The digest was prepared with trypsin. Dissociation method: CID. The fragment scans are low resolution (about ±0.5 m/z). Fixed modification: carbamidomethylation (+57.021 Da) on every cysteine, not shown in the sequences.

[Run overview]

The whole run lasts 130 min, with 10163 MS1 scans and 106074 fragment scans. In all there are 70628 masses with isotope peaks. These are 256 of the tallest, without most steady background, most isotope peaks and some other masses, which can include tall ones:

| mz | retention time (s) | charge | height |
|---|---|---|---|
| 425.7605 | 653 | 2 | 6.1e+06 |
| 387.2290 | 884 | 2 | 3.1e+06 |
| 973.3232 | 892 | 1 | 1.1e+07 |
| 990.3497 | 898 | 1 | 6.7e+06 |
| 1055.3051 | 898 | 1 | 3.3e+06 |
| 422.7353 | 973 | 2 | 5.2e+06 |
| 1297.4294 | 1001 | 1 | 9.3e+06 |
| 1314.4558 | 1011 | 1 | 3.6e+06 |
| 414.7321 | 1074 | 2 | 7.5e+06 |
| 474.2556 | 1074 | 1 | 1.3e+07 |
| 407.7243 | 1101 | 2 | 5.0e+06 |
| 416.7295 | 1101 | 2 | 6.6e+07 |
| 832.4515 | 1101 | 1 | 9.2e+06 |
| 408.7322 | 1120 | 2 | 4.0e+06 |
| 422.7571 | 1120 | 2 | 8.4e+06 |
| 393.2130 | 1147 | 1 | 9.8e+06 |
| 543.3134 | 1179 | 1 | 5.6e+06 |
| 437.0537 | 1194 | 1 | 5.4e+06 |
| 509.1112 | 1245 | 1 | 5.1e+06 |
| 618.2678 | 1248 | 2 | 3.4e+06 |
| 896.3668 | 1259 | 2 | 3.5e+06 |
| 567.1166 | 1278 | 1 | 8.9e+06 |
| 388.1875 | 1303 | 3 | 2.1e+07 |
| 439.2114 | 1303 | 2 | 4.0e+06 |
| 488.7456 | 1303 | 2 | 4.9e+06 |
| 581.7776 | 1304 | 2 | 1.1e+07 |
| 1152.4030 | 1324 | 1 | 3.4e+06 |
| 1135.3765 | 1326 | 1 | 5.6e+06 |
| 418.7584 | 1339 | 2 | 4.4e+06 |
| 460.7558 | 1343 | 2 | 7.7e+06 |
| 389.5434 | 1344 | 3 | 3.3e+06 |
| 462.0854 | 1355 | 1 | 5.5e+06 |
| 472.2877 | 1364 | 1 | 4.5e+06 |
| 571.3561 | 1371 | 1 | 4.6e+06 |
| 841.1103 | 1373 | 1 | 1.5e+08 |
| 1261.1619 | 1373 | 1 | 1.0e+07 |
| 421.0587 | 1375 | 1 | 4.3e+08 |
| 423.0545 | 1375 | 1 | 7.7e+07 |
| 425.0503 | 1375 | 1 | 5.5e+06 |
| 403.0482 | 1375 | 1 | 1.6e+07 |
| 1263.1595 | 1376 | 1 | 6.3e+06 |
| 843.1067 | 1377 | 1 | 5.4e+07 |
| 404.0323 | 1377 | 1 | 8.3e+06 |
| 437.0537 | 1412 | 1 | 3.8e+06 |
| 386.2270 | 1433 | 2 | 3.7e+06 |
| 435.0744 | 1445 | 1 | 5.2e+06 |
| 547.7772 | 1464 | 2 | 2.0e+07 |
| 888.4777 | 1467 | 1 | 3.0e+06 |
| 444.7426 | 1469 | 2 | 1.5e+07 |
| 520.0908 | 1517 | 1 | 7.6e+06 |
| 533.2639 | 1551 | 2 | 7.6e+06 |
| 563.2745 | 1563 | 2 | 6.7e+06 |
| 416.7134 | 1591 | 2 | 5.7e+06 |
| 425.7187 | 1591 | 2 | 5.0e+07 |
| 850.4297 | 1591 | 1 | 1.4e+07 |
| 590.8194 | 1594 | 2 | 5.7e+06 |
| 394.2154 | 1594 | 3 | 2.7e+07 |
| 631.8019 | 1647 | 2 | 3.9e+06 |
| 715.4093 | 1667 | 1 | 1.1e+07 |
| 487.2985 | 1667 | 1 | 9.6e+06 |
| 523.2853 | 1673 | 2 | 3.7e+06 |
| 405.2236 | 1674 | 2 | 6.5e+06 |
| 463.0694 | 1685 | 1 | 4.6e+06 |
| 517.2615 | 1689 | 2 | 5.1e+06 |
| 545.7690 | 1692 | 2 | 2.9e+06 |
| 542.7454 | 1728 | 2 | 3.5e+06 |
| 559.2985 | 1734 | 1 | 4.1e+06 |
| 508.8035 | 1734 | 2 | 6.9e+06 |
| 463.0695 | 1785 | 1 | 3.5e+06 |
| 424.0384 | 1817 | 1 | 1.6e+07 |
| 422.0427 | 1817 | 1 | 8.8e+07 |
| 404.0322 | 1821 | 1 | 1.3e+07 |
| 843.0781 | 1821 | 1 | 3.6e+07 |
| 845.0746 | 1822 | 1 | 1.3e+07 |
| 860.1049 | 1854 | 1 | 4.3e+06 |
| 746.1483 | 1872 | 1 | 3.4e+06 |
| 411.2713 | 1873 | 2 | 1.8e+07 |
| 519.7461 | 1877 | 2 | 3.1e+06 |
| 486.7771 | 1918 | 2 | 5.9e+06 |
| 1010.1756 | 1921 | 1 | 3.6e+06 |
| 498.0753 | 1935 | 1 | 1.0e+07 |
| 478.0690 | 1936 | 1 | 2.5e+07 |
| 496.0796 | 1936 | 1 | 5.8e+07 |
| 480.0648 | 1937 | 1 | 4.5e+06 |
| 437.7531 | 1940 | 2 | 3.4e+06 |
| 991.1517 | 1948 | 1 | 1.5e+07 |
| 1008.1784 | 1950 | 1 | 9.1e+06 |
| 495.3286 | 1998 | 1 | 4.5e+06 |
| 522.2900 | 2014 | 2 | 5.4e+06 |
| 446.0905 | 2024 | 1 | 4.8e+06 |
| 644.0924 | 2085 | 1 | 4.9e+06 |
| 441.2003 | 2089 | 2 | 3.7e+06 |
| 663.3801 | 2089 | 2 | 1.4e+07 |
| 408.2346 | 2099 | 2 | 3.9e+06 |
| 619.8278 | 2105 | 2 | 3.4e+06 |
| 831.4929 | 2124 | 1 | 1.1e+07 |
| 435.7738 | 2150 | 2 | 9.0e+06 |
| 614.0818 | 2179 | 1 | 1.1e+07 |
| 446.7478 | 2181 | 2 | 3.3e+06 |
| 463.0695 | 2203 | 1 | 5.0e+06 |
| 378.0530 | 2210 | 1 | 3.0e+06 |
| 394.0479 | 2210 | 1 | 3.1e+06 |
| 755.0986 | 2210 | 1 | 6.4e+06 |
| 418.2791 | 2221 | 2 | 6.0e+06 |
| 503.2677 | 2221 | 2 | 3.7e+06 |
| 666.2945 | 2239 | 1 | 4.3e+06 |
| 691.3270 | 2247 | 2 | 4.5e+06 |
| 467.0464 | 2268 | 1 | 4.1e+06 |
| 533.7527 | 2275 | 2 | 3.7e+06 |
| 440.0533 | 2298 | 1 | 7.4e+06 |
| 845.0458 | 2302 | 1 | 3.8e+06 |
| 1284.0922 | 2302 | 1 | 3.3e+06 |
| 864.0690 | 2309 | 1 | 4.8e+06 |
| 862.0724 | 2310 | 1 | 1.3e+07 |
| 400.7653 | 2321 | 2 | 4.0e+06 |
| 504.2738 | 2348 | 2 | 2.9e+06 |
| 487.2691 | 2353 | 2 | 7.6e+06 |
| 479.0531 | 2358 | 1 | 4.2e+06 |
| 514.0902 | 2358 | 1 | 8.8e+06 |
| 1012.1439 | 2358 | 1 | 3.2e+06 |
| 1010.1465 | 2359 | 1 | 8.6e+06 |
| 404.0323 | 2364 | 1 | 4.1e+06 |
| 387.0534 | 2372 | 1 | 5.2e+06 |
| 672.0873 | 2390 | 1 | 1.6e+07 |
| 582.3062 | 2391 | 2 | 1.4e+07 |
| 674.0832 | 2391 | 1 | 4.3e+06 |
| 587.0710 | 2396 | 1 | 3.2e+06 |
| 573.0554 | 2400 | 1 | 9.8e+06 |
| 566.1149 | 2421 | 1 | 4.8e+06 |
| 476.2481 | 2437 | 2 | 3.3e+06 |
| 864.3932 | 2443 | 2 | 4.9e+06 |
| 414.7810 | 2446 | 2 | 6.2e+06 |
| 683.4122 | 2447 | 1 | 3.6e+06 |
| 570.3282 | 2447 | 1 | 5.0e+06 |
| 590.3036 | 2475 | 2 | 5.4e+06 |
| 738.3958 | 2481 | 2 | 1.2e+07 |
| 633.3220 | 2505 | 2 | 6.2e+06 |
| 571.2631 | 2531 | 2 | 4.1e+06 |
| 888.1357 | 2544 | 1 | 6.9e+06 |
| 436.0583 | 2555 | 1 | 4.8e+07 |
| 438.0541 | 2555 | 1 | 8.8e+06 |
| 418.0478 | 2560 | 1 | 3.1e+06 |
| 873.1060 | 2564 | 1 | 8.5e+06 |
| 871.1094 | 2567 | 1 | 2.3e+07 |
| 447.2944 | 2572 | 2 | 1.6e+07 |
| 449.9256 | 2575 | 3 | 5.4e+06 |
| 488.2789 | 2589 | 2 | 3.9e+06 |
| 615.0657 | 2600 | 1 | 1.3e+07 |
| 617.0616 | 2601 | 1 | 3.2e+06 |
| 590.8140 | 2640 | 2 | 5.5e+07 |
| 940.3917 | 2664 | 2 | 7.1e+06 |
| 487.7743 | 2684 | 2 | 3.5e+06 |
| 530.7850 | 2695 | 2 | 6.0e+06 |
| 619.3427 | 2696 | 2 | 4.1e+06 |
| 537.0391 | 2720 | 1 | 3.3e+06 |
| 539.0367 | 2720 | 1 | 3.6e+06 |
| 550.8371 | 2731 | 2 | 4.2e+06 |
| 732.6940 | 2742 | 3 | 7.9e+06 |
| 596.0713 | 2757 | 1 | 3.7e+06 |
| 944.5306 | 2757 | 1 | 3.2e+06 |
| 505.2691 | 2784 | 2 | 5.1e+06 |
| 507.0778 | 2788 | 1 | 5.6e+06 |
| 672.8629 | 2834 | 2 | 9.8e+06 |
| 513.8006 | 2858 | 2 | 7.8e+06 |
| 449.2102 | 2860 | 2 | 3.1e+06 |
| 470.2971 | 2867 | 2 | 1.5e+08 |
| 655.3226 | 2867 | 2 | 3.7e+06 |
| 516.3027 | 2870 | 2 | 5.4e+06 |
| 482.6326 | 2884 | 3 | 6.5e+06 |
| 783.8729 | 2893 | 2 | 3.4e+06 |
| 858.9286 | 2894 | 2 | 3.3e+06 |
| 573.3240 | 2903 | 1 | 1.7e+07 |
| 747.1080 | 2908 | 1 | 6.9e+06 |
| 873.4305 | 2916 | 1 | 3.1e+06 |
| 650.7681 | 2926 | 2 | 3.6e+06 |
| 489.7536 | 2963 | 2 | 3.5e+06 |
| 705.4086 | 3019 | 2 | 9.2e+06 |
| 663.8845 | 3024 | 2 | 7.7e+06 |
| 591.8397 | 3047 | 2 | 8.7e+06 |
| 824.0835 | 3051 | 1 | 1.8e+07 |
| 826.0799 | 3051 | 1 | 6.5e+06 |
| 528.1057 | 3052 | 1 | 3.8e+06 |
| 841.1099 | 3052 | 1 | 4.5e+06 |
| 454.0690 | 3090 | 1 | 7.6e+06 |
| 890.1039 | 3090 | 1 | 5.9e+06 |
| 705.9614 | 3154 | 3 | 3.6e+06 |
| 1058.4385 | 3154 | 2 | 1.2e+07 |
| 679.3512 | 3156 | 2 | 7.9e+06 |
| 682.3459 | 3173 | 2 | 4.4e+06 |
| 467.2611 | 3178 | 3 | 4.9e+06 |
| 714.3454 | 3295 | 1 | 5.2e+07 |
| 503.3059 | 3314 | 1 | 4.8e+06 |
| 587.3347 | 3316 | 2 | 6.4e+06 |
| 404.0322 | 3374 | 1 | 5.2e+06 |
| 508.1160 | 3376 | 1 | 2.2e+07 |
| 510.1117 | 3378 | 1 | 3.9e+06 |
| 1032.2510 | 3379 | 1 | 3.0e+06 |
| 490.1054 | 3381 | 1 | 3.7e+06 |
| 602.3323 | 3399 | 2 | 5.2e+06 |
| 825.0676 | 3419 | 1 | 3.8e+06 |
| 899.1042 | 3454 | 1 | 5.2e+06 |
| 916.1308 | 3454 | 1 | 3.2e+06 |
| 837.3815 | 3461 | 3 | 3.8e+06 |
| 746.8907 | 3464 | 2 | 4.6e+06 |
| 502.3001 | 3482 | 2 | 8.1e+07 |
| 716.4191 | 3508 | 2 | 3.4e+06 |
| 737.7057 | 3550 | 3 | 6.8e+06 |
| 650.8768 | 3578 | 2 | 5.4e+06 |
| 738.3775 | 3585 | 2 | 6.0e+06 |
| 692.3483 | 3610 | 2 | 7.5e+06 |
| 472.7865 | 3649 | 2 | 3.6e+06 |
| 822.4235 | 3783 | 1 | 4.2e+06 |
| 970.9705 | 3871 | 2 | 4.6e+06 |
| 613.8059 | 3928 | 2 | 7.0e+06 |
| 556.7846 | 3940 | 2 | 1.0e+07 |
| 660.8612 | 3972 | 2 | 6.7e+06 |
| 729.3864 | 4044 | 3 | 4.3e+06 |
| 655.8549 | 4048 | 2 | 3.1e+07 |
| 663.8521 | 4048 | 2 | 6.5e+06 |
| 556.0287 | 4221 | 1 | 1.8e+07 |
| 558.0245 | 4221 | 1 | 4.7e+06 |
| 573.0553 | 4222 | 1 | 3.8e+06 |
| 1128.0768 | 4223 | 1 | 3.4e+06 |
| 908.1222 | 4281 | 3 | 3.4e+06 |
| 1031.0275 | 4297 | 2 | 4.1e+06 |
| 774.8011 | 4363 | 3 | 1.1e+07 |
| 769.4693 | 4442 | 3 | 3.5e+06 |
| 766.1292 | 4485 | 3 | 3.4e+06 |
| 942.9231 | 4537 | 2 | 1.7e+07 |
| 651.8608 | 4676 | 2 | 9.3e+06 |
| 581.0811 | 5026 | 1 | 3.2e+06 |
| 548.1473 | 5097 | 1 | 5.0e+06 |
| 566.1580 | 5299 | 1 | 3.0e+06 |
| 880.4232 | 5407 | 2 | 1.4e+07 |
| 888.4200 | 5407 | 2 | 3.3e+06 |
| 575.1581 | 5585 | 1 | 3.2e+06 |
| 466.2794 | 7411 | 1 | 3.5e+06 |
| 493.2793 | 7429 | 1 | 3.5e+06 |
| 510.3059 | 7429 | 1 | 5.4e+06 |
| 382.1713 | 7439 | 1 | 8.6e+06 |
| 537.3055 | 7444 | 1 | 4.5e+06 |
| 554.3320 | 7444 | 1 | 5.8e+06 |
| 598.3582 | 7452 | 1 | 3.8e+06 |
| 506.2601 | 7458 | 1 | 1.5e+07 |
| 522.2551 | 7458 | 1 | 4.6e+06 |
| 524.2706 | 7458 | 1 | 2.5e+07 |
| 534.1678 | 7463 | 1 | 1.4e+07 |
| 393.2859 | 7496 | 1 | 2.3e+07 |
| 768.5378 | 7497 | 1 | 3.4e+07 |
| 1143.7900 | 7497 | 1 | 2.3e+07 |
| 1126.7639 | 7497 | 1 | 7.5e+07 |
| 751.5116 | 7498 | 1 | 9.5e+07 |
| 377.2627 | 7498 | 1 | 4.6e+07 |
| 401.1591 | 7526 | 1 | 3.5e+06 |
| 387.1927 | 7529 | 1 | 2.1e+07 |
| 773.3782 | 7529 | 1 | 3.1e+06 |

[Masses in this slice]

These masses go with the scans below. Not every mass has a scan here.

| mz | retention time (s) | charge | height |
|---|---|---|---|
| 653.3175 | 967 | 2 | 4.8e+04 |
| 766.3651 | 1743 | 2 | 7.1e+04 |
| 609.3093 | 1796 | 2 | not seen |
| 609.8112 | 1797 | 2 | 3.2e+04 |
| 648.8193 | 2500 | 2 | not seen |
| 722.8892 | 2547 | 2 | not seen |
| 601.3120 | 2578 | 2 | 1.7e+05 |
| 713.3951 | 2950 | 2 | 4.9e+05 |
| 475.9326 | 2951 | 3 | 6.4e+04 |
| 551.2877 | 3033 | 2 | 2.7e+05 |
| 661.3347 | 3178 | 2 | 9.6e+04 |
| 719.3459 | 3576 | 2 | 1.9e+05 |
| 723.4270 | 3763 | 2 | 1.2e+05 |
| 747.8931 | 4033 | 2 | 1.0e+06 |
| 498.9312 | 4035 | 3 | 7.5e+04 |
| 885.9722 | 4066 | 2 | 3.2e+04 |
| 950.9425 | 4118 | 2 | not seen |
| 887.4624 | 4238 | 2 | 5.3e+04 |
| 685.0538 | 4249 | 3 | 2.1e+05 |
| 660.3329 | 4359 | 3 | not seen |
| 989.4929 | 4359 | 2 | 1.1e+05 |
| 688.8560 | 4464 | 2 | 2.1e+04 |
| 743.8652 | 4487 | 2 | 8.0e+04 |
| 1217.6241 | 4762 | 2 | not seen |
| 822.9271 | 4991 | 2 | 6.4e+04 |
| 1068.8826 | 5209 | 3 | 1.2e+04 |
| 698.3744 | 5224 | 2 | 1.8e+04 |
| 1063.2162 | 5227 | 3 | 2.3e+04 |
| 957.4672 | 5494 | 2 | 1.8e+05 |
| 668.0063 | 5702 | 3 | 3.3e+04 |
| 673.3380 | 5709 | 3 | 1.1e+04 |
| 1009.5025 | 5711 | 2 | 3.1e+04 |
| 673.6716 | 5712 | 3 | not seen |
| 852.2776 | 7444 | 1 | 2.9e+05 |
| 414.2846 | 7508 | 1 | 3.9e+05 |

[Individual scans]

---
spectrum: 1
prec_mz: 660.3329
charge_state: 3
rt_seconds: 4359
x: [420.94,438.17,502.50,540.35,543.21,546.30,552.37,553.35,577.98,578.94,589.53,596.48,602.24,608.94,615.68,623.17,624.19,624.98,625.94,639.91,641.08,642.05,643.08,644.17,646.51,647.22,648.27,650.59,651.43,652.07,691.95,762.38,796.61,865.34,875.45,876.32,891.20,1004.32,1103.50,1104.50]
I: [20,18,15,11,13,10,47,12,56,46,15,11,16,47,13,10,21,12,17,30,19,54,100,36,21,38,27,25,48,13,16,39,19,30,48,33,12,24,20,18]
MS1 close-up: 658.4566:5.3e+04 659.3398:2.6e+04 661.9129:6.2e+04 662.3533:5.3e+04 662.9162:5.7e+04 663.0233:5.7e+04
Annotation:
| m/z | ion |
|---|---|
| 647.22 | y6 |
| 762.38 | y7 +D |
| 875.45 | y8 +I |
| 438.17 | y8 2+ |
| 602.24 | y11 2+ +DLV |
| 865.34 | y16 2+ |
| 891.20 | b8 |
| 1004.32 | b9 +L |
| 1103.50 | b10 +V |
| 552.37 | b10 2+ |
| 608.94 | b11 2+ +I |
| 543.21 | b10-H2O 2+ or b5-NH3 |
| 876.32 | y8 13C |
Assignment: FTPVDDTDLVIDPNFAAK via the M+1 peak
How sure: 0.90

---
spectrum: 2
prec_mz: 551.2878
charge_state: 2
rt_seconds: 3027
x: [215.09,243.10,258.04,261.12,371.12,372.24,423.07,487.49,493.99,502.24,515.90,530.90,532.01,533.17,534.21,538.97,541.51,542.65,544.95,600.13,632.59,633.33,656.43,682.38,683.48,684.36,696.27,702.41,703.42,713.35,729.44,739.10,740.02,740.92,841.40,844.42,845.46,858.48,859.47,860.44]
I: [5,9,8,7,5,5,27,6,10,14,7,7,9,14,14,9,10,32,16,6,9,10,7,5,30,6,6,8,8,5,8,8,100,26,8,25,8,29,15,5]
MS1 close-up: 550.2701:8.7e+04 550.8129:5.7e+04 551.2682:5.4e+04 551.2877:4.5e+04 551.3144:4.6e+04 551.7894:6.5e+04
Annotation:
| m/z | ion |
|---|---|
| 261.12 | y2 +NK |
| 502.24 | y4 +LQ |
| 729.44 | y6 +NL |
| 844.42 | y7 +D |
| 423.07 | y7 2+ |
| 515.90 | y8 2+ +W |
| 258.04 | b2 +AW |
| 600.13 | b5 +DNL |
| 713.35 | b6 +L |
| 841.40 | b7 +Q |
| 243.10 | y2-H2O |
| 371.12 | y3-H2O |
| 696.27 | b6-NH3 |
| 542.65 | p-H2O 2+ |
| 845.46 | y7 13C |
Assignment: AWDNLLQNK
How sure: 0.99

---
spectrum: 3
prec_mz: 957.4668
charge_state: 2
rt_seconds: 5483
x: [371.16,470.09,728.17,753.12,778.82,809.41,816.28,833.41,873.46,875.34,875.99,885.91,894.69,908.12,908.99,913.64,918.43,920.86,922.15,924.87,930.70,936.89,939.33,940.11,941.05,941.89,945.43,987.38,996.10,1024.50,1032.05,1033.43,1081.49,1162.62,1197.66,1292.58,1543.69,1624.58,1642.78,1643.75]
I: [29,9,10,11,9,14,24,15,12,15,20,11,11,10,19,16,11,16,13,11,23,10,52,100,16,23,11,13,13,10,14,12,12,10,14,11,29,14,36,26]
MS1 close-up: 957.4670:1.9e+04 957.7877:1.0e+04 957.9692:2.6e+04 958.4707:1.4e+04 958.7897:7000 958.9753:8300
Annotation:
| m/z | ion |
|---|---|
| 371.16 | y3 +VPR |
| 833.41 | y7 |
| 1033.43 | y9 +SL |
| 1162.62 | y10 +E |
| 1081.49 | b9 |
| 1543.69 | b13 |
| 1642.78 | b14 +V |
| 1643.75 | b14 13C |
Assignment: DWLSSYESLDTFVVPR
How sure: 0.90

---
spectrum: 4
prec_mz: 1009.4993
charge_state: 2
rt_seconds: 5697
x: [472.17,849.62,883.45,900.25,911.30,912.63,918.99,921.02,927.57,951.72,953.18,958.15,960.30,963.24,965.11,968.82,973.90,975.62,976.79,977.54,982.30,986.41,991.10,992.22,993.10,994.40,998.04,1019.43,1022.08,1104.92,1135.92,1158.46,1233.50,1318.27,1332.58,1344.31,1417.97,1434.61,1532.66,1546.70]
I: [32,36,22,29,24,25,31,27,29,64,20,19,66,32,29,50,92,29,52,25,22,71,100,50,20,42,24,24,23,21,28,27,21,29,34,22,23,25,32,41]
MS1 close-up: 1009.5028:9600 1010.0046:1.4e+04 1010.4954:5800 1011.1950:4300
Annotation:
| m/z | ion |
|---|---|
| 472.17 | y4 |
| 1019.43 | y9 |
| 1233.50 | y11 +DV |
| 1332.58 | y12 +V |
| 1532.66 | y14 +SI |
| 900.25 | b9 |
| 1546.70 | b15 |
Assignment: EDGLASIVDVM(+15.99)ASELPVEK
How sure: 0.90

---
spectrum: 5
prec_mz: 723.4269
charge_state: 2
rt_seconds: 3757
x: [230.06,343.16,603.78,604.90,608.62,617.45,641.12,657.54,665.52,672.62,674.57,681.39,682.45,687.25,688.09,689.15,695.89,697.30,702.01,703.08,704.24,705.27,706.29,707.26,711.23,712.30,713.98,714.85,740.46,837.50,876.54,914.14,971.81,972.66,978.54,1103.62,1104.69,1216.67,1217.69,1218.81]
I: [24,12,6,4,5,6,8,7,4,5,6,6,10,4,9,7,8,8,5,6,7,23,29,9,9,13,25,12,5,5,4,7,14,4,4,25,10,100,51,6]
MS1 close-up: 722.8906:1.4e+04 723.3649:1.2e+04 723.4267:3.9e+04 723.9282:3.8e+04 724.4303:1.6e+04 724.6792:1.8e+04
Annotation:
| m/z | ion |
|---|---|
| 230.06 | y2 +PN |
| 343.16 | y3 +I |
| 978.54 | y10 |
| 682.45 | b7 |
| 1103.62 | b12 |
| 1216.67 | b13 +I |
| 1104.69 | b12 13C |
| 1217.69 | b13 13C |
Assignment: LLAGITIAHGGVIPN
How sure: 0.70

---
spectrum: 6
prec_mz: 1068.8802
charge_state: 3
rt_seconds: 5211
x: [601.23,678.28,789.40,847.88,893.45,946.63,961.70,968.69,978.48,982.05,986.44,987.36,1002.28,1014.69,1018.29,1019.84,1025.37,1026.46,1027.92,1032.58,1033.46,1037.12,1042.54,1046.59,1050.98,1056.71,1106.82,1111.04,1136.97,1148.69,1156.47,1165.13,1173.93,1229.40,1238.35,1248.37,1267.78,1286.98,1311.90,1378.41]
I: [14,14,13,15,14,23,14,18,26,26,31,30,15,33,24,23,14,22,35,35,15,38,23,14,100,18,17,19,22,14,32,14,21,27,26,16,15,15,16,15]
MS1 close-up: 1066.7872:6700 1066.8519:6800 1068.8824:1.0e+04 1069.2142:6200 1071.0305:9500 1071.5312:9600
Annotation:
| m/z | ion |
|---|---|
| 678.28 | y6 |
| 893.45 | y8 +SQ |
| 1136.97 | y22 2+ |
| 1014.69 | b21 2+ |
| 1106.82 | b23 2+ +AL |
| 1156.47 | b24 2+ +V |
| 789.40 | y7-NH3 |
| 1026.46 | b11-H2O |
Assignment: GSILSM(+15.99)PGGDIPPGGEYIQAAALVSQPALYSK via the M+1 peak
How sure: 0.45

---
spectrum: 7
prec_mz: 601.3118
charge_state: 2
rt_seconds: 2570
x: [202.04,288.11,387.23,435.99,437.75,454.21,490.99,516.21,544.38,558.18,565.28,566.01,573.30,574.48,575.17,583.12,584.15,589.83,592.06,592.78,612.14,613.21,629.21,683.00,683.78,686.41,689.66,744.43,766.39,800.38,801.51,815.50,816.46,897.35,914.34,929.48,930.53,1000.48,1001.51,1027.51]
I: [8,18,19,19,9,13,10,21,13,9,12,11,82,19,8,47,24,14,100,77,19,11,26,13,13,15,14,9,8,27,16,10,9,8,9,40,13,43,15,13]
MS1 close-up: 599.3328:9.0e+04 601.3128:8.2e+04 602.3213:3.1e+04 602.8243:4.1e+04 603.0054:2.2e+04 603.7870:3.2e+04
Annotation:
| m/z | ion |
|---|---|
| 288.11 | y2 +LR |
| 387.23 | y3 +V |
| 573.30 | y5 +GE |
| 686.41 | y6 +L |
| 800.38 | y7 +N |
| 929.48 | y8 +E |
| 1000.48 | y9 +A |
| 544.38 | y10 2+ +S |
| 202.04 | b2 +NS |
| 629.21 | b6 |
| 914.34 | b9 +GEV |
| 1027.51 | b10 +L |
| 612.14 | b6-NH3 |
| 897.35 | b9-NH3 |
| 516.21 | b5 or y4 |
| 592.06 | p-H2O 2+ |
| 574.48 | y5 13C |
| 801.51 | y7 13C |
| 930.53 | y8 13C |
| 1001.51 | y9 13C |
Assignment: NSAENLGEVLR
How sure: 0.99

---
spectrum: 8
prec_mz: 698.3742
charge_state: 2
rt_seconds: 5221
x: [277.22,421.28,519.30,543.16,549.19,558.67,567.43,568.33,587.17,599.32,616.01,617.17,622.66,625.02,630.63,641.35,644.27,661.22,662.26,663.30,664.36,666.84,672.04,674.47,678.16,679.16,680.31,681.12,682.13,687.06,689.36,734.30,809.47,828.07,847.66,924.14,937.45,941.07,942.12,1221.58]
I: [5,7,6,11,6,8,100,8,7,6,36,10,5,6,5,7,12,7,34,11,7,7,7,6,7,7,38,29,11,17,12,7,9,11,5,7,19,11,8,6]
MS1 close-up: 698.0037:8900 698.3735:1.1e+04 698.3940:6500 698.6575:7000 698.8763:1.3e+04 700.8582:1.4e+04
Annotation:
| m/z | ion |
|---|---|
| 421.28 | y3 +FVR |
| 549.19 | y4 +Q |
| 662.26 | y5 +L |
| 809.47 | y6 +F |
| 937.45 | y7 +Q |
| 567.43 | y9 2+ +PV |
| 625.02 | y10 2+ +D |
| 587.17 | b5 |
| 734.30 | b6 +F |
| 1221.58 | b10 |
| 644.27 | y5-H2O |
| 616.01 | y10-H2O 2+ |
| 689.36 | p-H2O 2+ |
| 663.30 | y5 13C |
Assignment: FDPVQFLQFVR
How sure: 0.99

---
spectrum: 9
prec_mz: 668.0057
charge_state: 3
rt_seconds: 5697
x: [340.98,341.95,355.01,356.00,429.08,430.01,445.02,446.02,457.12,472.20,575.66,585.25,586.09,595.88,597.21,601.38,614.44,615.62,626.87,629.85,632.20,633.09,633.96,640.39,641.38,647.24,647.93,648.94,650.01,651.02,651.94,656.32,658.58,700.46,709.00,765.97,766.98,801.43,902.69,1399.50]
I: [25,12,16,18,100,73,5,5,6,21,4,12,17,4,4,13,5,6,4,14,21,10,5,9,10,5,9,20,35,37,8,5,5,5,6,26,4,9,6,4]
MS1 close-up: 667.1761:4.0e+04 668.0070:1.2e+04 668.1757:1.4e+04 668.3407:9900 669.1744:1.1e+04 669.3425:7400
Annotation:
| m/z | ion |
|---|---|
| 472.20 | y4 |
| 585.25 | y5 +L |
| 801.43 | y7 +SE |
| 601.38 | b12 2+ |
| 765.97 | b15 2+ +SEL |
| 650.01 | y12-H2O 2+ |
| 1399.50 | b14-H2O |
| 700.46 | b14-H2O 2+ |
Assignment: EDGLASIVDVMASELPVEK
How sure: 0.60

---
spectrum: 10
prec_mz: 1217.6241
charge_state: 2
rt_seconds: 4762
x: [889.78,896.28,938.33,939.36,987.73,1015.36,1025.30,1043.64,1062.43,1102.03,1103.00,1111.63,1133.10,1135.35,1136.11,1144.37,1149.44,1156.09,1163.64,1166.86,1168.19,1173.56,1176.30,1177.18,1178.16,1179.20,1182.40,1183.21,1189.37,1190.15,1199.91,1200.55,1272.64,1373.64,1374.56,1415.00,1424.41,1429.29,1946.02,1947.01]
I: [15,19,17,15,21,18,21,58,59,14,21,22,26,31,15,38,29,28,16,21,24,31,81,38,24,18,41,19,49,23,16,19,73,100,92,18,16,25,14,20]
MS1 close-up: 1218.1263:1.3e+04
Annotation:
| m/z | ion |
|---|---|
| 1062.43 | y9 |
| 1272.64 | y11 +PI |
| 1373.64 | y12 +T |
| 1103.00 | y20 2+ |
| 1946.02 | b18 |
| 1043.64 | b10-H2O |
| 1374.56 | y12 13C |
| 1947.01 | b18 13C |
Assignment: MVEGTTIETVTPIPYDVVNDLK
How sure: 0.60

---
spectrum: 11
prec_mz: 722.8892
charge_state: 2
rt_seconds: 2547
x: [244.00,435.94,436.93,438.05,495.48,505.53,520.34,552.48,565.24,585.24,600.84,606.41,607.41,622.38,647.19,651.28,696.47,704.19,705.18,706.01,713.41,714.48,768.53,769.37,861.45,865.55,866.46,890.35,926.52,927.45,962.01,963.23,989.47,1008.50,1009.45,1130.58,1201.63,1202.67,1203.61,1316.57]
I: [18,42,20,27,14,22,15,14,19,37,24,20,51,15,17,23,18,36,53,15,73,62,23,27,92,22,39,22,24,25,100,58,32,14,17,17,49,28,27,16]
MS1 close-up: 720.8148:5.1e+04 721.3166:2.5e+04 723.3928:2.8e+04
Annotation:
| m/z | ion |
|---|---|
| 244.00 | y2 +PK |
| 1316.57 | y11 |
| 1201.63 | b10 |
| 1202.67 | b10 13C |
Assignment: KLTNEEIMEIPK
How sure: 0.85

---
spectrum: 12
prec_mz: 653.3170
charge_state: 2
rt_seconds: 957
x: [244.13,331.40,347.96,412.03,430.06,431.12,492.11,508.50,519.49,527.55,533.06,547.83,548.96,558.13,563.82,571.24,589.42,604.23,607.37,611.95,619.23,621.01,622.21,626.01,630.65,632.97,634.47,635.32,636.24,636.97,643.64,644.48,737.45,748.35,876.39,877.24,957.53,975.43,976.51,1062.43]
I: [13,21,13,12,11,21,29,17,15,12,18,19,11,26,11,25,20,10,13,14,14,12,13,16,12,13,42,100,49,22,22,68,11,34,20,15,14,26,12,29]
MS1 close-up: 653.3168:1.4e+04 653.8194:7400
Annotation:
| m/z | ion |
|---|---|
| 244.13 | y2 +PK |
| 748.35 | y7 |
| 876.39 | y8 +Q |
| 430.06 | b4 |
| 558.13 | b5 +Q |
| 1062.43 | b10 |
| 975.43 | y9 or b9 |
| 644.48 | p-H2O 2+ |
Assignment: DSQVQSQTTSPK
How sure: 0.99

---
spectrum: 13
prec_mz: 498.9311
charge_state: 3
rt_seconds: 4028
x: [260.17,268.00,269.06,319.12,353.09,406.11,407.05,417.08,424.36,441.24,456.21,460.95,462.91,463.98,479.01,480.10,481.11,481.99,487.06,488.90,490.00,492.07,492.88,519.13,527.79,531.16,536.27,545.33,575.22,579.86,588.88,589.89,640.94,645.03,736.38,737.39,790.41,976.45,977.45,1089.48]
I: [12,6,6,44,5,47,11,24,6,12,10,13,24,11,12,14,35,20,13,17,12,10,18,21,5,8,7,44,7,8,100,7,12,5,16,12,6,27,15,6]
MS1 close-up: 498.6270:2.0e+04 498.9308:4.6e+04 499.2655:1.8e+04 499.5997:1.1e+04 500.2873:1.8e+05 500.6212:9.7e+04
Annotation:
| m/z | ion |
|---|---|
| 319.12 | y3 +GSR |
| 406.11 | y4 +S |
| 260.17 | y5 2+ +I |
| 353.09 | y7 2+ +GE |
| 527.79 | y10 2+ +SDF |
| 640.94 | y12 2+ +LI |
| 441.24 | b4 |
| 790.41 | b7 +SDF |
| 424.36 | b8 2+ +G |
| 976.45 | b9 +E |
| 488.90 | b9 2+ |
| 1089.48 | b10 +I |
| 545.33 | b10 2+ |
| 588.88 | b11 2+ +S |
| 575.22 | y11-H2O 2+ |
| 536.27 | b10-H2O 2+ |
| 579.86 | b11-H2O 2+ |
| 519.13 | y5 or y10-NH3 2+ |
| 492.88 | p-H2O 3+ |
| 407.05 | y4 13C |
| 977.45 | b9 13C |
Assignment: ITLISDFGEISGSR
How sure: 0.90

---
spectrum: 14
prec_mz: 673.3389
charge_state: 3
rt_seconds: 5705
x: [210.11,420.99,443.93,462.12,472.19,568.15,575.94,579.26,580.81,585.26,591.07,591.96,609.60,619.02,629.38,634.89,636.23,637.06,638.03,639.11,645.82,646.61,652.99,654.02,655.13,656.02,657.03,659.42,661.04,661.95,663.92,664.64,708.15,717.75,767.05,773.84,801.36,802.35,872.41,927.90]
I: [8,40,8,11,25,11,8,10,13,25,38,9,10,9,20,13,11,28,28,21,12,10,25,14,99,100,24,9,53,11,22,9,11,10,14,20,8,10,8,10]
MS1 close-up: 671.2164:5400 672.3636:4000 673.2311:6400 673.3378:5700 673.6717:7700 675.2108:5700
Annotation:
| m/z | ion |
|---|---|
| 472.19 | y4 |
| 585.26 | y5 +L |
| 801.36 | y7 +SE |
| 872.41 | y8 +A |
| 767.05 | y14 2+ |
| 802.35 | y15 2+ +A |
| 609.60 | b12 2+ |
| 652.99 | b13 2+ +S |
| 717.75 | b14 2+ +E |
| 773.84 | b15 2+ +L |
Assignment: EDGLASIVDVM(+15.99)ASELPVEK
How sure: 0.90

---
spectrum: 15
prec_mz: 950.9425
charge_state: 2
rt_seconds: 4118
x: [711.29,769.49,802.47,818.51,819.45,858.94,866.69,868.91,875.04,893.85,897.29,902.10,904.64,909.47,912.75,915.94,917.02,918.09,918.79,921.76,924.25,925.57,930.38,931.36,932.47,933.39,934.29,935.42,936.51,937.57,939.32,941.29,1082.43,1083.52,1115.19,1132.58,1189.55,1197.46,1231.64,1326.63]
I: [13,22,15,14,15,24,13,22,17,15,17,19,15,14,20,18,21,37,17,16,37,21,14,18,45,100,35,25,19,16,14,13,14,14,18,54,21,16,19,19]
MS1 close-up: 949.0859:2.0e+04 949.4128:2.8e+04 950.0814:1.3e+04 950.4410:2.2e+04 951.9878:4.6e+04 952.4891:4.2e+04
Annotation:
| m/z | ion |
|---|---|
| 1082.43 | y9 |
| 1197.46 | y10 +D |
| 1326.63 | y11 +E |
| 818.51 | b7 |
| 941.29 | p-H2O 2+ |
Assignment: AQFNLEDFPVQYDDAK via the M+1 peak
How sure: 0.70

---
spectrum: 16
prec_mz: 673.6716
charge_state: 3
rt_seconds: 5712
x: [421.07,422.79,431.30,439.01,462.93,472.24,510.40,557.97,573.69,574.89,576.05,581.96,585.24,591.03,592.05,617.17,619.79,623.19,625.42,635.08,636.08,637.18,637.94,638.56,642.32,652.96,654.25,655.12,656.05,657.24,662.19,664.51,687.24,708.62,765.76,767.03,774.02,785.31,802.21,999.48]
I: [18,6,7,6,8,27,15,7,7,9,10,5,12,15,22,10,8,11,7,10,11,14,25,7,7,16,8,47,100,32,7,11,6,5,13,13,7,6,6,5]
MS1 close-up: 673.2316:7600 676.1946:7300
Annotation:
| m/z | ion |
|---|---|
| 472.24 | y4 |
| 585.24 | y5 +L |
| 510.40 | y9 2+ |
| 617.17 | y11 2+ +DV |
| 767.03 | y14 2+ +SIV |
| 785.31 | b8 |
| 999.48 | b10 +DV |
| 573.69 | b11 2+ +M(+15.99) |
| 652.96 | b13 2+ +AS |
| 774.02 | b15 2+ +EL |
Assignment: EDGLASIVDVM(+15.99)ASELPVEK via the M+1 peak
How sure: 0.85

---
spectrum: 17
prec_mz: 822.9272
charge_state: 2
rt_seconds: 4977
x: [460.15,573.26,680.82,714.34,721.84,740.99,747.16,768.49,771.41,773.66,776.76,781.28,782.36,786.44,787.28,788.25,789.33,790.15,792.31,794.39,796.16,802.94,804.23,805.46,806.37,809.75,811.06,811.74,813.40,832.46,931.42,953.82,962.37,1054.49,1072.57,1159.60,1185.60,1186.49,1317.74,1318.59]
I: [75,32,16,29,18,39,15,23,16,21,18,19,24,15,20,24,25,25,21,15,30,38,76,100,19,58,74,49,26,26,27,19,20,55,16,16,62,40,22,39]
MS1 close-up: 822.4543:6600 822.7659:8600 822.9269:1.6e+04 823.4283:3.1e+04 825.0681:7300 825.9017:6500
Annotation:
| m/z | ion |
|---|---|
| 460.15 | y4 |
| 573.26 | y5 +L |
| 832.46 | y8 +STA |
| 931.42 | y9 +V |
| 714.34 | b6 |
| 813.40 | b7 +V |
| 1072.57 | b10 +STA |
| 1185.60 | b11 +L |
| 1054.49 | b10-H2O |
| 1186.49 | b11 13C |
Assignment: (-17.03)-QFIDQVVSTALPESK
How sure: 0.90

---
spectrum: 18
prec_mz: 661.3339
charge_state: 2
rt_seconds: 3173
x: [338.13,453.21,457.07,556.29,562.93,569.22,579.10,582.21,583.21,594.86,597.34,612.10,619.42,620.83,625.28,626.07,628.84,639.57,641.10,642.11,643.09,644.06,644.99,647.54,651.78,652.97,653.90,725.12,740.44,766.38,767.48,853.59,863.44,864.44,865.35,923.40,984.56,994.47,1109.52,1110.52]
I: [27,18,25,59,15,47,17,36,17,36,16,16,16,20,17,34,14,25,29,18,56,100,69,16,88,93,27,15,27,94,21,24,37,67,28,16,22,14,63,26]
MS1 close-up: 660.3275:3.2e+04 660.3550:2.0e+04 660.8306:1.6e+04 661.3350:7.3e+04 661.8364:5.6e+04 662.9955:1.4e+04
Annotation:
| m/z | ion |
|---|---|
| 338.13 | y2 +YR |
| 453.21 | y3 +D |
| 582.21 | y4 +E |
| 766.38 | y6 +IA |
| 994.47 | y8 +DI |
| 1109.52 | y9 +D |
| 556.29 | b5 |
| 740.44 | b7 +IA |
| 984.56 | b9 +ED |
| 583.21 | y4 13C |
| 767.48 | y6 13C |
| 1110.52 | y9 13C |
Assignment: IVDDIIAEDYR
How sure: 0.99

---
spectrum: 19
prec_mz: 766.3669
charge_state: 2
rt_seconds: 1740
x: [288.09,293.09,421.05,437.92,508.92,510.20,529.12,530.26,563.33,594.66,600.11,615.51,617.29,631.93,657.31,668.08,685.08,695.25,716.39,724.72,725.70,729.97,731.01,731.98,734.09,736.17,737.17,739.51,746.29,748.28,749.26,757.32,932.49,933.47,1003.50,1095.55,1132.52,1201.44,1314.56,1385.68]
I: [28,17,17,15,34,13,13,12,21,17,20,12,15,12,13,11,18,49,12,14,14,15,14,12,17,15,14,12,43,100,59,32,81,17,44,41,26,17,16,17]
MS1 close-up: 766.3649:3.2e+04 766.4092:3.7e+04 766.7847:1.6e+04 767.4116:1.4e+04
Annotation:
| m/z | ion |
|---|---|
| 530.26 | y6 |
| 617.29 | y7 +S |
| 746.29 | y8 +E |
| 932.49 | y10 +GE |
| 1003.50 | y11 +A |
| 1132.52 | y12 +E |
| 695.25 | y15 2+ +AGE |
| 529.12 | b6 |
| 600.11 | b7 +A |
| 657.31 | b8 +G |
| 1201.44 | b14 |
| 1314.56 | b15 +L |
| 1385.68 | b16 +A |
| 757.32 | p-H2O 2+ |
| 933.47 | y10 13C |
Assignment: AAAGEEAGEESGAALAK
How sure: 0.99

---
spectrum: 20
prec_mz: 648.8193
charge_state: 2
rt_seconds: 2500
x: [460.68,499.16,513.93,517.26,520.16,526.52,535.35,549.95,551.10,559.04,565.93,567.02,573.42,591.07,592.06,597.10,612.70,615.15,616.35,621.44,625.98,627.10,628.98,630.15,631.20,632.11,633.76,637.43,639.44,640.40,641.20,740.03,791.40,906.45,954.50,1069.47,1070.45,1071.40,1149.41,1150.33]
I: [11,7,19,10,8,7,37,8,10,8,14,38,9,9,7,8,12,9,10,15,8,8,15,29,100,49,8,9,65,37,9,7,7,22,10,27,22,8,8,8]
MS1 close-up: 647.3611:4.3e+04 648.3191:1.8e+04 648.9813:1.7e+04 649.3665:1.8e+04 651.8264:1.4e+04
Annotation:
| m/z | ion |
|---|---|
| 517.26 | y4 |
| 631.20 | y5 +N |
| 791.40 | y6 +C |
| 906.45 | y7 +D |
| 1069.47 | y8 +Y |
| 535.35 | y8 2+ |
| 1149.41 | b9 |
| 499.16 | y4-H2O |
| 639.44 | p-H2O 2+ |
| 632.11 | y5 13C |
| 1070.45 | y8 13C |
Assignment: LLYDCNEQLK via the M+1 peak
How sure: 0.99

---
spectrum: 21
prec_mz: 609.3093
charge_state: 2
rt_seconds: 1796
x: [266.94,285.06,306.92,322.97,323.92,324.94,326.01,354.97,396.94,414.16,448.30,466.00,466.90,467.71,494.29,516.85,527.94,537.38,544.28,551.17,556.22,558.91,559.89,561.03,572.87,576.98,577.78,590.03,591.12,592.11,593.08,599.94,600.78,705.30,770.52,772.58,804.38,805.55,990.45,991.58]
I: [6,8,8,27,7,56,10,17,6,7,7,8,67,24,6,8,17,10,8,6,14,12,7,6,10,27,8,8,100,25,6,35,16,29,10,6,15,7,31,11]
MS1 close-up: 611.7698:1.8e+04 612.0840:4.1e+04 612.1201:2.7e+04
Annotation:
| m/z | ion |
|---|---|
| 448.30 | y4 |
| 324.94 | y6 2+ +SL |
| 705.30 | y7 +G |
| 804.38 | y8 +V |
| 990.45 | y10 +GE |
| 285.06 | b3 +VQG |
| 414.16 | b4 +E |
| 544.28 | y5-NH3 |
| 599.94 | p-H2O 2+ |
| 805.55 | y8 13C |
| 991.58 | y10 13C |
Assignment: VQGEVGSLSDAR
How sure: 0.99

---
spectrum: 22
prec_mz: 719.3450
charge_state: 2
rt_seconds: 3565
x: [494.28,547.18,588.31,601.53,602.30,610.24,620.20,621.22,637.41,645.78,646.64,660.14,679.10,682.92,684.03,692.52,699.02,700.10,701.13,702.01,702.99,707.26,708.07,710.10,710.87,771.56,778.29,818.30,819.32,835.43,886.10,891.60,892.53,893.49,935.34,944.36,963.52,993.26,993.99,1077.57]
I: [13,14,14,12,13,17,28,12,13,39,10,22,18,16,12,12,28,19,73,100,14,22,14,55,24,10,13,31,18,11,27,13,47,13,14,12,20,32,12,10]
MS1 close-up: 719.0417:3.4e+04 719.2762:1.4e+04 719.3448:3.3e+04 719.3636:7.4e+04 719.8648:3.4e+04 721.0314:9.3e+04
Annotation:
| m/z | ion |
|---|---|
| 547.18 | y5 |
| 660.14 | y6 +L |
| 818.30 | y8 +SA |
| 620.20 | b6 |
| 707.26 | b7 +S |
| 778.29 | b8 +A |
| 602.30 | b6-H2O |
| 710.10 | p-H2O 2+ |
| 621.22 | b6 13C |
| 819.32 | y8 13C |
Assignment: FQSSAVSALQEAAE
How sure: 0.50

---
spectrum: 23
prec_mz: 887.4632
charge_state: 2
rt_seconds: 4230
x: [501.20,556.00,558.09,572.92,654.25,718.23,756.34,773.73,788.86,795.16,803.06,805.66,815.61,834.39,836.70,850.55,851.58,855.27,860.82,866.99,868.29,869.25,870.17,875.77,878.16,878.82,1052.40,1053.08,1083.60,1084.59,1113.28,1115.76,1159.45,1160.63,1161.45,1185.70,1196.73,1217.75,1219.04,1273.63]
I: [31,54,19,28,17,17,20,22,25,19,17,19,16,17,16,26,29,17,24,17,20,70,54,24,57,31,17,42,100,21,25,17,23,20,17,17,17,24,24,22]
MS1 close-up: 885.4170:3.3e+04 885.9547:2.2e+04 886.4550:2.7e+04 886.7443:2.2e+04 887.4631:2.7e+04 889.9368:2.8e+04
Annotation:
| m/z | ion |
|---|---|
| 501.20 | y4 |
| 756.34 | y7 +ALA |
| 1083.60 | y10 +PVM |
| 1196.73 | y11 +L |
| 795.16 | y15 2+ |
| 1273.63 | b13 |
| 878.16 | p-H2O 2+ |
| 1084.59 | y10 13C |
Assignment: QGASSFLPVMALAPQEK
How sure: 0.90

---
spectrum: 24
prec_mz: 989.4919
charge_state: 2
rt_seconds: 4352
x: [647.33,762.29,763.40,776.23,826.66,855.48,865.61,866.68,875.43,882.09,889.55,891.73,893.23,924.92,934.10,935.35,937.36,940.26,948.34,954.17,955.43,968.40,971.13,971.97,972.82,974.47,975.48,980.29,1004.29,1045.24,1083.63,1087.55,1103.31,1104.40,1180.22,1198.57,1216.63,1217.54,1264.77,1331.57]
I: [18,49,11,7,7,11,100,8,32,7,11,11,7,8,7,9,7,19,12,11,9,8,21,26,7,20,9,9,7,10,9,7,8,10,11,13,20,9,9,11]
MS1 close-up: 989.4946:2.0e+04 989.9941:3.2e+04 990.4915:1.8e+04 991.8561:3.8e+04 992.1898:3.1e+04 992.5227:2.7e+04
Annotation:
| m/z | ion |
|---|---|
| 647.33 | y6 |
| 762.29 | y7 +D |
| 875.43 | y8 +I |
| 974.47 | y9 +V |
| 1087.55 | y10 +L |
| 865.61 | y16 2+ |
| 776.23 | b7 |
| 1004.29 | b9 +DL |
| 1216.63 | b11 +VI |
| 1331.57 | b12 +D |
| 1198.57 | b11-H2O |
| 980.29 | p-H2O 2+ |
| 763.40 | y7 13C |
| 975.48 | y9 13C |
| 1217.54 | b11 13C |
Assignment: FTPVDDTDLVIDPNFAAK
How sure: 0.90

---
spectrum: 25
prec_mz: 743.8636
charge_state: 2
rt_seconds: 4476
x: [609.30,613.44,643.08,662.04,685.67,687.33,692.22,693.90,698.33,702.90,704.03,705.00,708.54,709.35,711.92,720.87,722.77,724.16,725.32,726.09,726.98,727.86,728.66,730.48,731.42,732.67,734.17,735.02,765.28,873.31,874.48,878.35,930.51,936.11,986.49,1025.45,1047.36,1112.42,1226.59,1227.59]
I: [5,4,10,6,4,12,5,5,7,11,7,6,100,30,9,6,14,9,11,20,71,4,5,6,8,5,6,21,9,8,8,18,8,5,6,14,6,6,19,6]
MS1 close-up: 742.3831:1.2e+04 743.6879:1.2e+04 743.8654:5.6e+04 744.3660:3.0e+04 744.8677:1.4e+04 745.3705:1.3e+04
Annotation:
| m/z | ion |
|---|---|
| 765.28 | y6 |
| 878.35 | y7 +I |
| 1025.45 | y8 +F |
| 1112.42 | y9 +S |
| 1226.59 | y10 +N |
| 687.33 | y11 2+ +M(+15.99) |
| 609.30 | b5 |
| 1047.36 | b9-NH3 |
| 735.02 | p-H2O 2+ |
| 1227.59 | y10 13C |
Assignment: IM(+15.99)NSFINDIFEK
How sure: 0.99

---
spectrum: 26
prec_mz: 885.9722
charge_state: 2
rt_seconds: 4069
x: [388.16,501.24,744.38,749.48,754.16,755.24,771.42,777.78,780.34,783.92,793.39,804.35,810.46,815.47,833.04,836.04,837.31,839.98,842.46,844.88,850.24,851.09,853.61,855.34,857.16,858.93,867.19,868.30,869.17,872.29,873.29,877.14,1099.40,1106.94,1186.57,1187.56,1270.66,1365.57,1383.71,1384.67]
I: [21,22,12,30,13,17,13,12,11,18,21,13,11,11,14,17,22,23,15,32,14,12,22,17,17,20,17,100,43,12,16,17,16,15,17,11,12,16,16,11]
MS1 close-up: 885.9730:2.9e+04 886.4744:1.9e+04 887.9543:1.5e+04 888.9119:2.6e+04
Annotation:
| m/z | ion |
|---|---|
| 388.16 | y4 |
| 501.24 | y5 +L |
| 744.38 | y7 +GW |
| 872.29 | y8 +Q |
| 1099.40 | y10 +NI |
| 1186.57 | y11 +S |
| 749.48 | y14 2+ +PTI |
| 1270.66 | b12 |
| 1383.71 | b13 +L |
| 855.34 | y8-NH3 |
| 1365.57 | b13-H2O |
| 877.14 | p-H2O 2+ |
| 1187.56 | y11 13C |
| 1384.67 | b13 13C |
Assignment: VSSPTISNIQGWLPGSK
How sure: 0.99

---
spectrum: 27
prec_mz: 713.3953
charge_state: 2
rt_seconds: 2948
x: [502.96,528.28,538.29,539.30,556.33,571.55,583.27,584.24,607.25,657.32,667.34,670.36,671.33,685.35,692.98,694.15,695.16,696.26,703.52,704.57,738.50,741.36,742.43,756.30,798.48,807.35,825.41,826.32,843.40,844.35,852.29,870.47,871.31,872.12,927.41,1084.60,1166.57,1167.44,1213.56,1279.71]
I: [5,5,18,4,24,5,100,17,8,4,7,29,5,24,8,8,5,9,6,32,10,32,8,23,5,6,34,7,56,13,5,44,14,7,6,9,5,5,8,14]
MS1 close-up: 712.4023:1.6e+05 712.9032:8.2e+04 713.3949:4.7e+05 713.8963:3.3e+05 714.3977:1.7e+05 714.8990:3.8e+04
Annotation:
| m/z | ion |
|---|---|
| 583.27 | y5 |
| 670.36 | y6 +S |
| 741.36 | y7 +A |
| 870.47 | y8 +E |
| 1084.60 | y10 +TI |
| 1213.56 | y11 +E |
| 607.25 | y11 2+ |
| 556.33 | b5 |
| 685.35 | b6 +E |
| 756.30 | b7 +A |
| 843.40 | b8 +S |
| 1166.57 | b11 +PPE |
| 1279.71 | b12 +I |
| 538.29 | b5-H2O |
| 667.34 | b6-H2O |
| 738.50 | b7-H2O |
| 825.41 | b8-H2O |
| 528.28 | a5 |
| 704.57 | p-H2O 2+ |
| 584.24 | y5 13C |
| 671.33 | y6 13C |
| 742.43 | y7 13C |
| 826.32 | b8-H2O 13C |
| 844.35 | b8 13C |
| 871.31 | y8 13C |
Assignment: LVETIEASPPEIK
How sure: 0.99

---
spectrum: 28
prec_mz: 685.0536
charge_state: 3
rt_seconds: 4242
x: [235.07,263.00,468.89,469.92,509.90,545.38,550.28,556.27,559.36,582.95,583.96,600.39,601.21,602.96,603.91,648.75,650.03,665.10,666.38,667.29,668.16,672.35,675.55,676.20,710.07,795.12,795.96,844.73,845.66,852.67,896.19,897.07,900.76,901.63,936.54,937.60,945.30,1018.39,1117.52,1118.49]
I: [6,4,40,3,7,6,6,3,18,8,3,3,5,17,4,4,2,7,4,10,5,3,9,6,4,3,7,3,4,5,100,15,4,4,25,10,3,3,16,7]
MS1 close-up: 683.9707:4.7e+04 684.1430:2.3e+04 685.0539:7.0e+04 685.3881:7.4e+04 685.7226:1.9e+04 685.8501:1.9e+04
Annotation:
| m/z | ion |
|---|---|
| 936.54 | y9 |
| 468.89 | y9 2+ |
| 710.07 | y13 2+ |
| 852.67 | y16 2+ +GDL |
| 896.19 | y17 2+ +S |
| 263.00 | b2 +YV |
| 1018.39 | b9 |
| 1117.52 | b10 +V |
| 559.36 | b10 2+ |
| 235.07 | a2 |
| 937.60 | y9 13C |
| 1118.49 | b10 13C |
Assignment: YVSGDLFHVVPPAQAVLLK
How sure: 0.90

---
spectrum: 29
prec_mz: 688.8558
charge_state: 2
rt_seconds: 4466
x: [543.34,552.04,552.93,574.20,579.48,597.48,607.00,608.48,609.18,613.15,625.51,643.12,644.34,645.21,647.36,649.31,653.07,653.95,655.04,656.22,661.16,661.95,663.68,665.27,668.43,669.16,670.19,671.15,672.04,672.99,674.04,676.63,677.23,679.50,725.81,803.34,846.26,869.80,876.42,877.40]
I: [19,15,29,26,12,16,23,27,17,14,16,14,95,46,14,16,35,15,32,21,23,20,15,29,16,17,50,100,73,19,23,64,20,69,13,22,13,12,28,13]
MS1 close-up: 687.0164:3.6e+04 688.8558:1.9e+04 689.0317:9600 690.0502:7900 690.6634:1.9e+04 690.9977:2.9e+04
Annotation:
| m/z | ion |
|---|---|
| 803.34 | y9 |
| 574.20 | b5 |
| 679.50 | p-H2O 2+ |
Assignment: FVIDVAGSQLDAAA
How sure: 0.60

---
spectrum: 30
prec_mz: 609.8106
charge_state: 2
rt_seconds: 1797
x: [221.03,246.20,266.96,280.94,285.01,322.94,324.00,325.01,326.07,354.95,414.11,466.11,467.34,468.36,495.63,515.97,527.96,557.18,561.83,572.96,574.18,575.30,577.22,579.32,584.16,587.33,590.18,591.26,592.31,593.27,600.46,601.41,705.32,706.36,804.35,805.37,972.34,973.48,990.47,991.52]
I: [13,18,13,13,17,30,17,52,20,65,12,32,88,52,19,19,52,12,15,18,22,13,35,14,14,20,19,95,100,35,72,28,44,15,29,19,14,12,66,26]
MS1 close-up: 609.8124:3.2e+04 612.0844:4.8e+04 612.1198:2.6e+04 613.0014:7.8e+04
Annotation:
| m/z | ion |
|---|---|
| 246.20 | y2 +AR |
| 325.01 | y6 2+ |
| 705.32 | y7 +G |
| 804.35 | y8 +V |
| 467.34 | y9 2+ +E |
| 990.47 | y10 +G |
| 495.63 | y10 2+ |
| 285.01 | b3 +VQG |
| 414.11 | b4 +E |
| 972.34 | b10 |
| 266.96 | b3-H2O |
| 600.46 | p-H2O 2+ |
| 706.36 | y7 13C |
| 805.37 | y8 13C |
| 991.52 | y10 13C |
Assignment: VQGEVGSLSDAR via the M+1 peak
How sure: 0.99

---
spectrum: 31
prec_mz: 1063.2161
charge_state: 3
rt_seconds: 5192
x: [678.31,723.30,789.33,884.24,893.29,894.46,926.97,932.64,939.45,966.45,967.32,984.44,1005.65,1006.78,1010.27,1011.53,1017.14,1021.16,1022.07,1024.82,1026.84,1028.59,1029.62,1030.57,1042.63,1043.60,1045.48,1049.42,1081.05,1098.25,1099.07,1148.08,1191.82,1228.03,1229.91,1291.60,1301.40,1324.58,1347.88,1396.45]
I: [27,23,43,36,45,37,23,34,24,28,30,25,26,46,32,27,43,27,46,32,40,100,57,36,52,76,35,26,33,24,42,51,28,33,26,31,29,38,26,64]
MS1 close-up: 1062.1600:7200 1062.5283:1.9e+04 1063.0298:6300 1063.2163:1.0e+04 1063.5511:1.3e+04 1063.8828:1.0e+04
Annotation:
| m/z | ion |
|---|---|
| 678.31 | y6 |
| 893.29 | y8 +SQ |
| 1081.05 | y21 2+ |
| 1028.59 | b11 |
| 1006.78 | b21 2+ |
| 1148.08 | b24 2+ +ALV |
| 1191.82 | b25 2+ +S |
| 1396.45 | b29 2+ |
| 1029.62 | b11 13C |
Assignment: GSILSMPGGDIPPGGEYIQAAALVSQPALYSK
How sure: 0.60

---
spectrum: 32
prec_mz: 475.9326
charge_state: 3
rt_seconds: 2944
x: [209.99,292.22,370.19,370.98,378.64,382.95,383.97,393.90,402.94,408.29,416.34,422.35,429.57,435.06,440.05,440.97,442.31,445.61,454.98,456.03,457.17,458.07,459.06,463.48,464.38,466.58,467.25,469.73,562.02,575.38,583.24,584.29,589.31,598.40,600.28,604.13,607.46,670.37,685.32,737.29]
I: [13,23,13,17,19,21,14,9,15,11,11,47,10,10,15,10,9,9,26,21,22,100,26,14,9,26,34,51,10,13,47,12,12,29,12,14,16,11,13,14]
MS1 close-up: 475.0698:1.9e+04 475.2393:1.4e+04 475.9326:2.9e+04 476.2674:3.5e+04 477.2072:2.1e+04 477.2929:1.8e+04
Same neutral mass as scan 27, at another charge and at about the same time. Shared peaks include that scan's b6, y5, y6 and y11 2+.
Annotation:
| m/z | ion |
|---|---|
| 583.24 | y5 |
| 670.37 | y6 +S |
| 607.46 | y11 2+ |
| 685.32 | b6 |
| 378.64 | b7 2+ +A |
| 422.35 | b8 2+ +S |
| 584.29 | y5 13C |
Assignment: LVETIEASPPEIK
How sure: 0.90

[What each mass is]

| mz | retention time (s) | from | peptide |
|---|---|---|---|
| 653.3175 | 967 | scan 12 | DSQVQSQTTSPK |
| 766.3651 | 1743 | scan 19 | AAAGEEAGEESGAALAK |
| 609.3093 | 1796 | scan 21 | VQGEVGSLSDAR |
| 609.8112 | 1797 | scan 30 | VQGEVGSLSDAR via the M+1 peak |
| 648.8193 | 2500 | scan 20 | LLYDCNEQLK via the M+1 peak |
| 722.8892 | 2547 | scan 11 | KLTNEEIMEIPK |
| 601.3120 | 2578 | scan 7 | NSAENLGEVLR |
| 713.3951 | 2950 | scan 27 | LVETIEASPPEIK |
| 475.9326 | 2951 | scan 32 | LVETIEASPPEIK |
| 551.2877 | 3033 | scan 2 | AWDNLLQNK |
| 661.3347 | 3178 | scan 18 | IVDDIIAEDYR |
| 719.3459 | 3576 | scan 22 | FQSSAVSALQEAAE (uncertain) |
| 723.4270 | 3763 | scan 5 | LLAGITIAHGGVIPN (uncertain) |
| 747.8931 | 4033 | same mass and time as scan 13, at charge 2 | ITLISDFGEISGSR |
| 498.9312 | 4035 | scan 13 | ITLISDFGEISGSR |
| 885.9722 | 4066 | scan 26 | VSSPTISNIQGWLPGSK |
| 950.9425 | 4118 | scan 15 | AQFNLEDFPVQYDDAK via the M+1 peak (uncertain) |
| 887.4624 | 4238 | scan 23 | QGASSFLPVMALAPQEK |
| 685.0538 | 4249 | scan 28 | YVSGDLFHVVPPAQAVLLK |
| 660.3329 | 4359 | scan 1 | FTPVDDTDLVIDPNFAAK via the M+1 peak |
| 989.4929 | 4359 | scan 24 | FTPVDDTDLVIDPNFAAK |
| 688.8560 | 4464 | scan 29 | FVIDVAGSQLDAAA (uncertain) |
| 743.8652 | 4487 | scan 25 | IM(+15.99)NSFINDIFEK |
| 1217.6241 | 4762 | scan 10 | MVEGTTIETVTPIPYDVVNDLK (uncertain) |
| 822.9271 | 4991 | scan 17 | (-17.03)-QFIDQVVSTALPESK |
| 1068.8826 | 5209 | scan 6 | GSILSM(+15.99)PGGDIPPGGEYIQAAALVSQPALYSK via the M+1 peak (only a guess) |
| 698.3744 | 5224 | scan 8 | FDPVQFLQFVR |
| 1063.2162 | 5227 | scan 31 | GSILSMPGGDIPPGGEYIQAAALVSQPALYSK (uncertain) |
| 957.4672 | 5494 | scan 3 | DWLSSYESLDTFVVPR |
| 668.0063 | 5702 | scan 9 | EDGLASIVDVMASELPVEK (uncertain) |
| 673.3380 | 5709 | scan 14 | EDGLASIVDVM(+15.99)ASELPVEK |
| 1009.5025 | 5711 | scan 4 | EDGLASIVDVM(+15.99)ASELPVEK |
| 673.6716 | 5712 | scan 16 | EDGLASIVDVM(+15.99)ASELPVEK via the M+1 peak |
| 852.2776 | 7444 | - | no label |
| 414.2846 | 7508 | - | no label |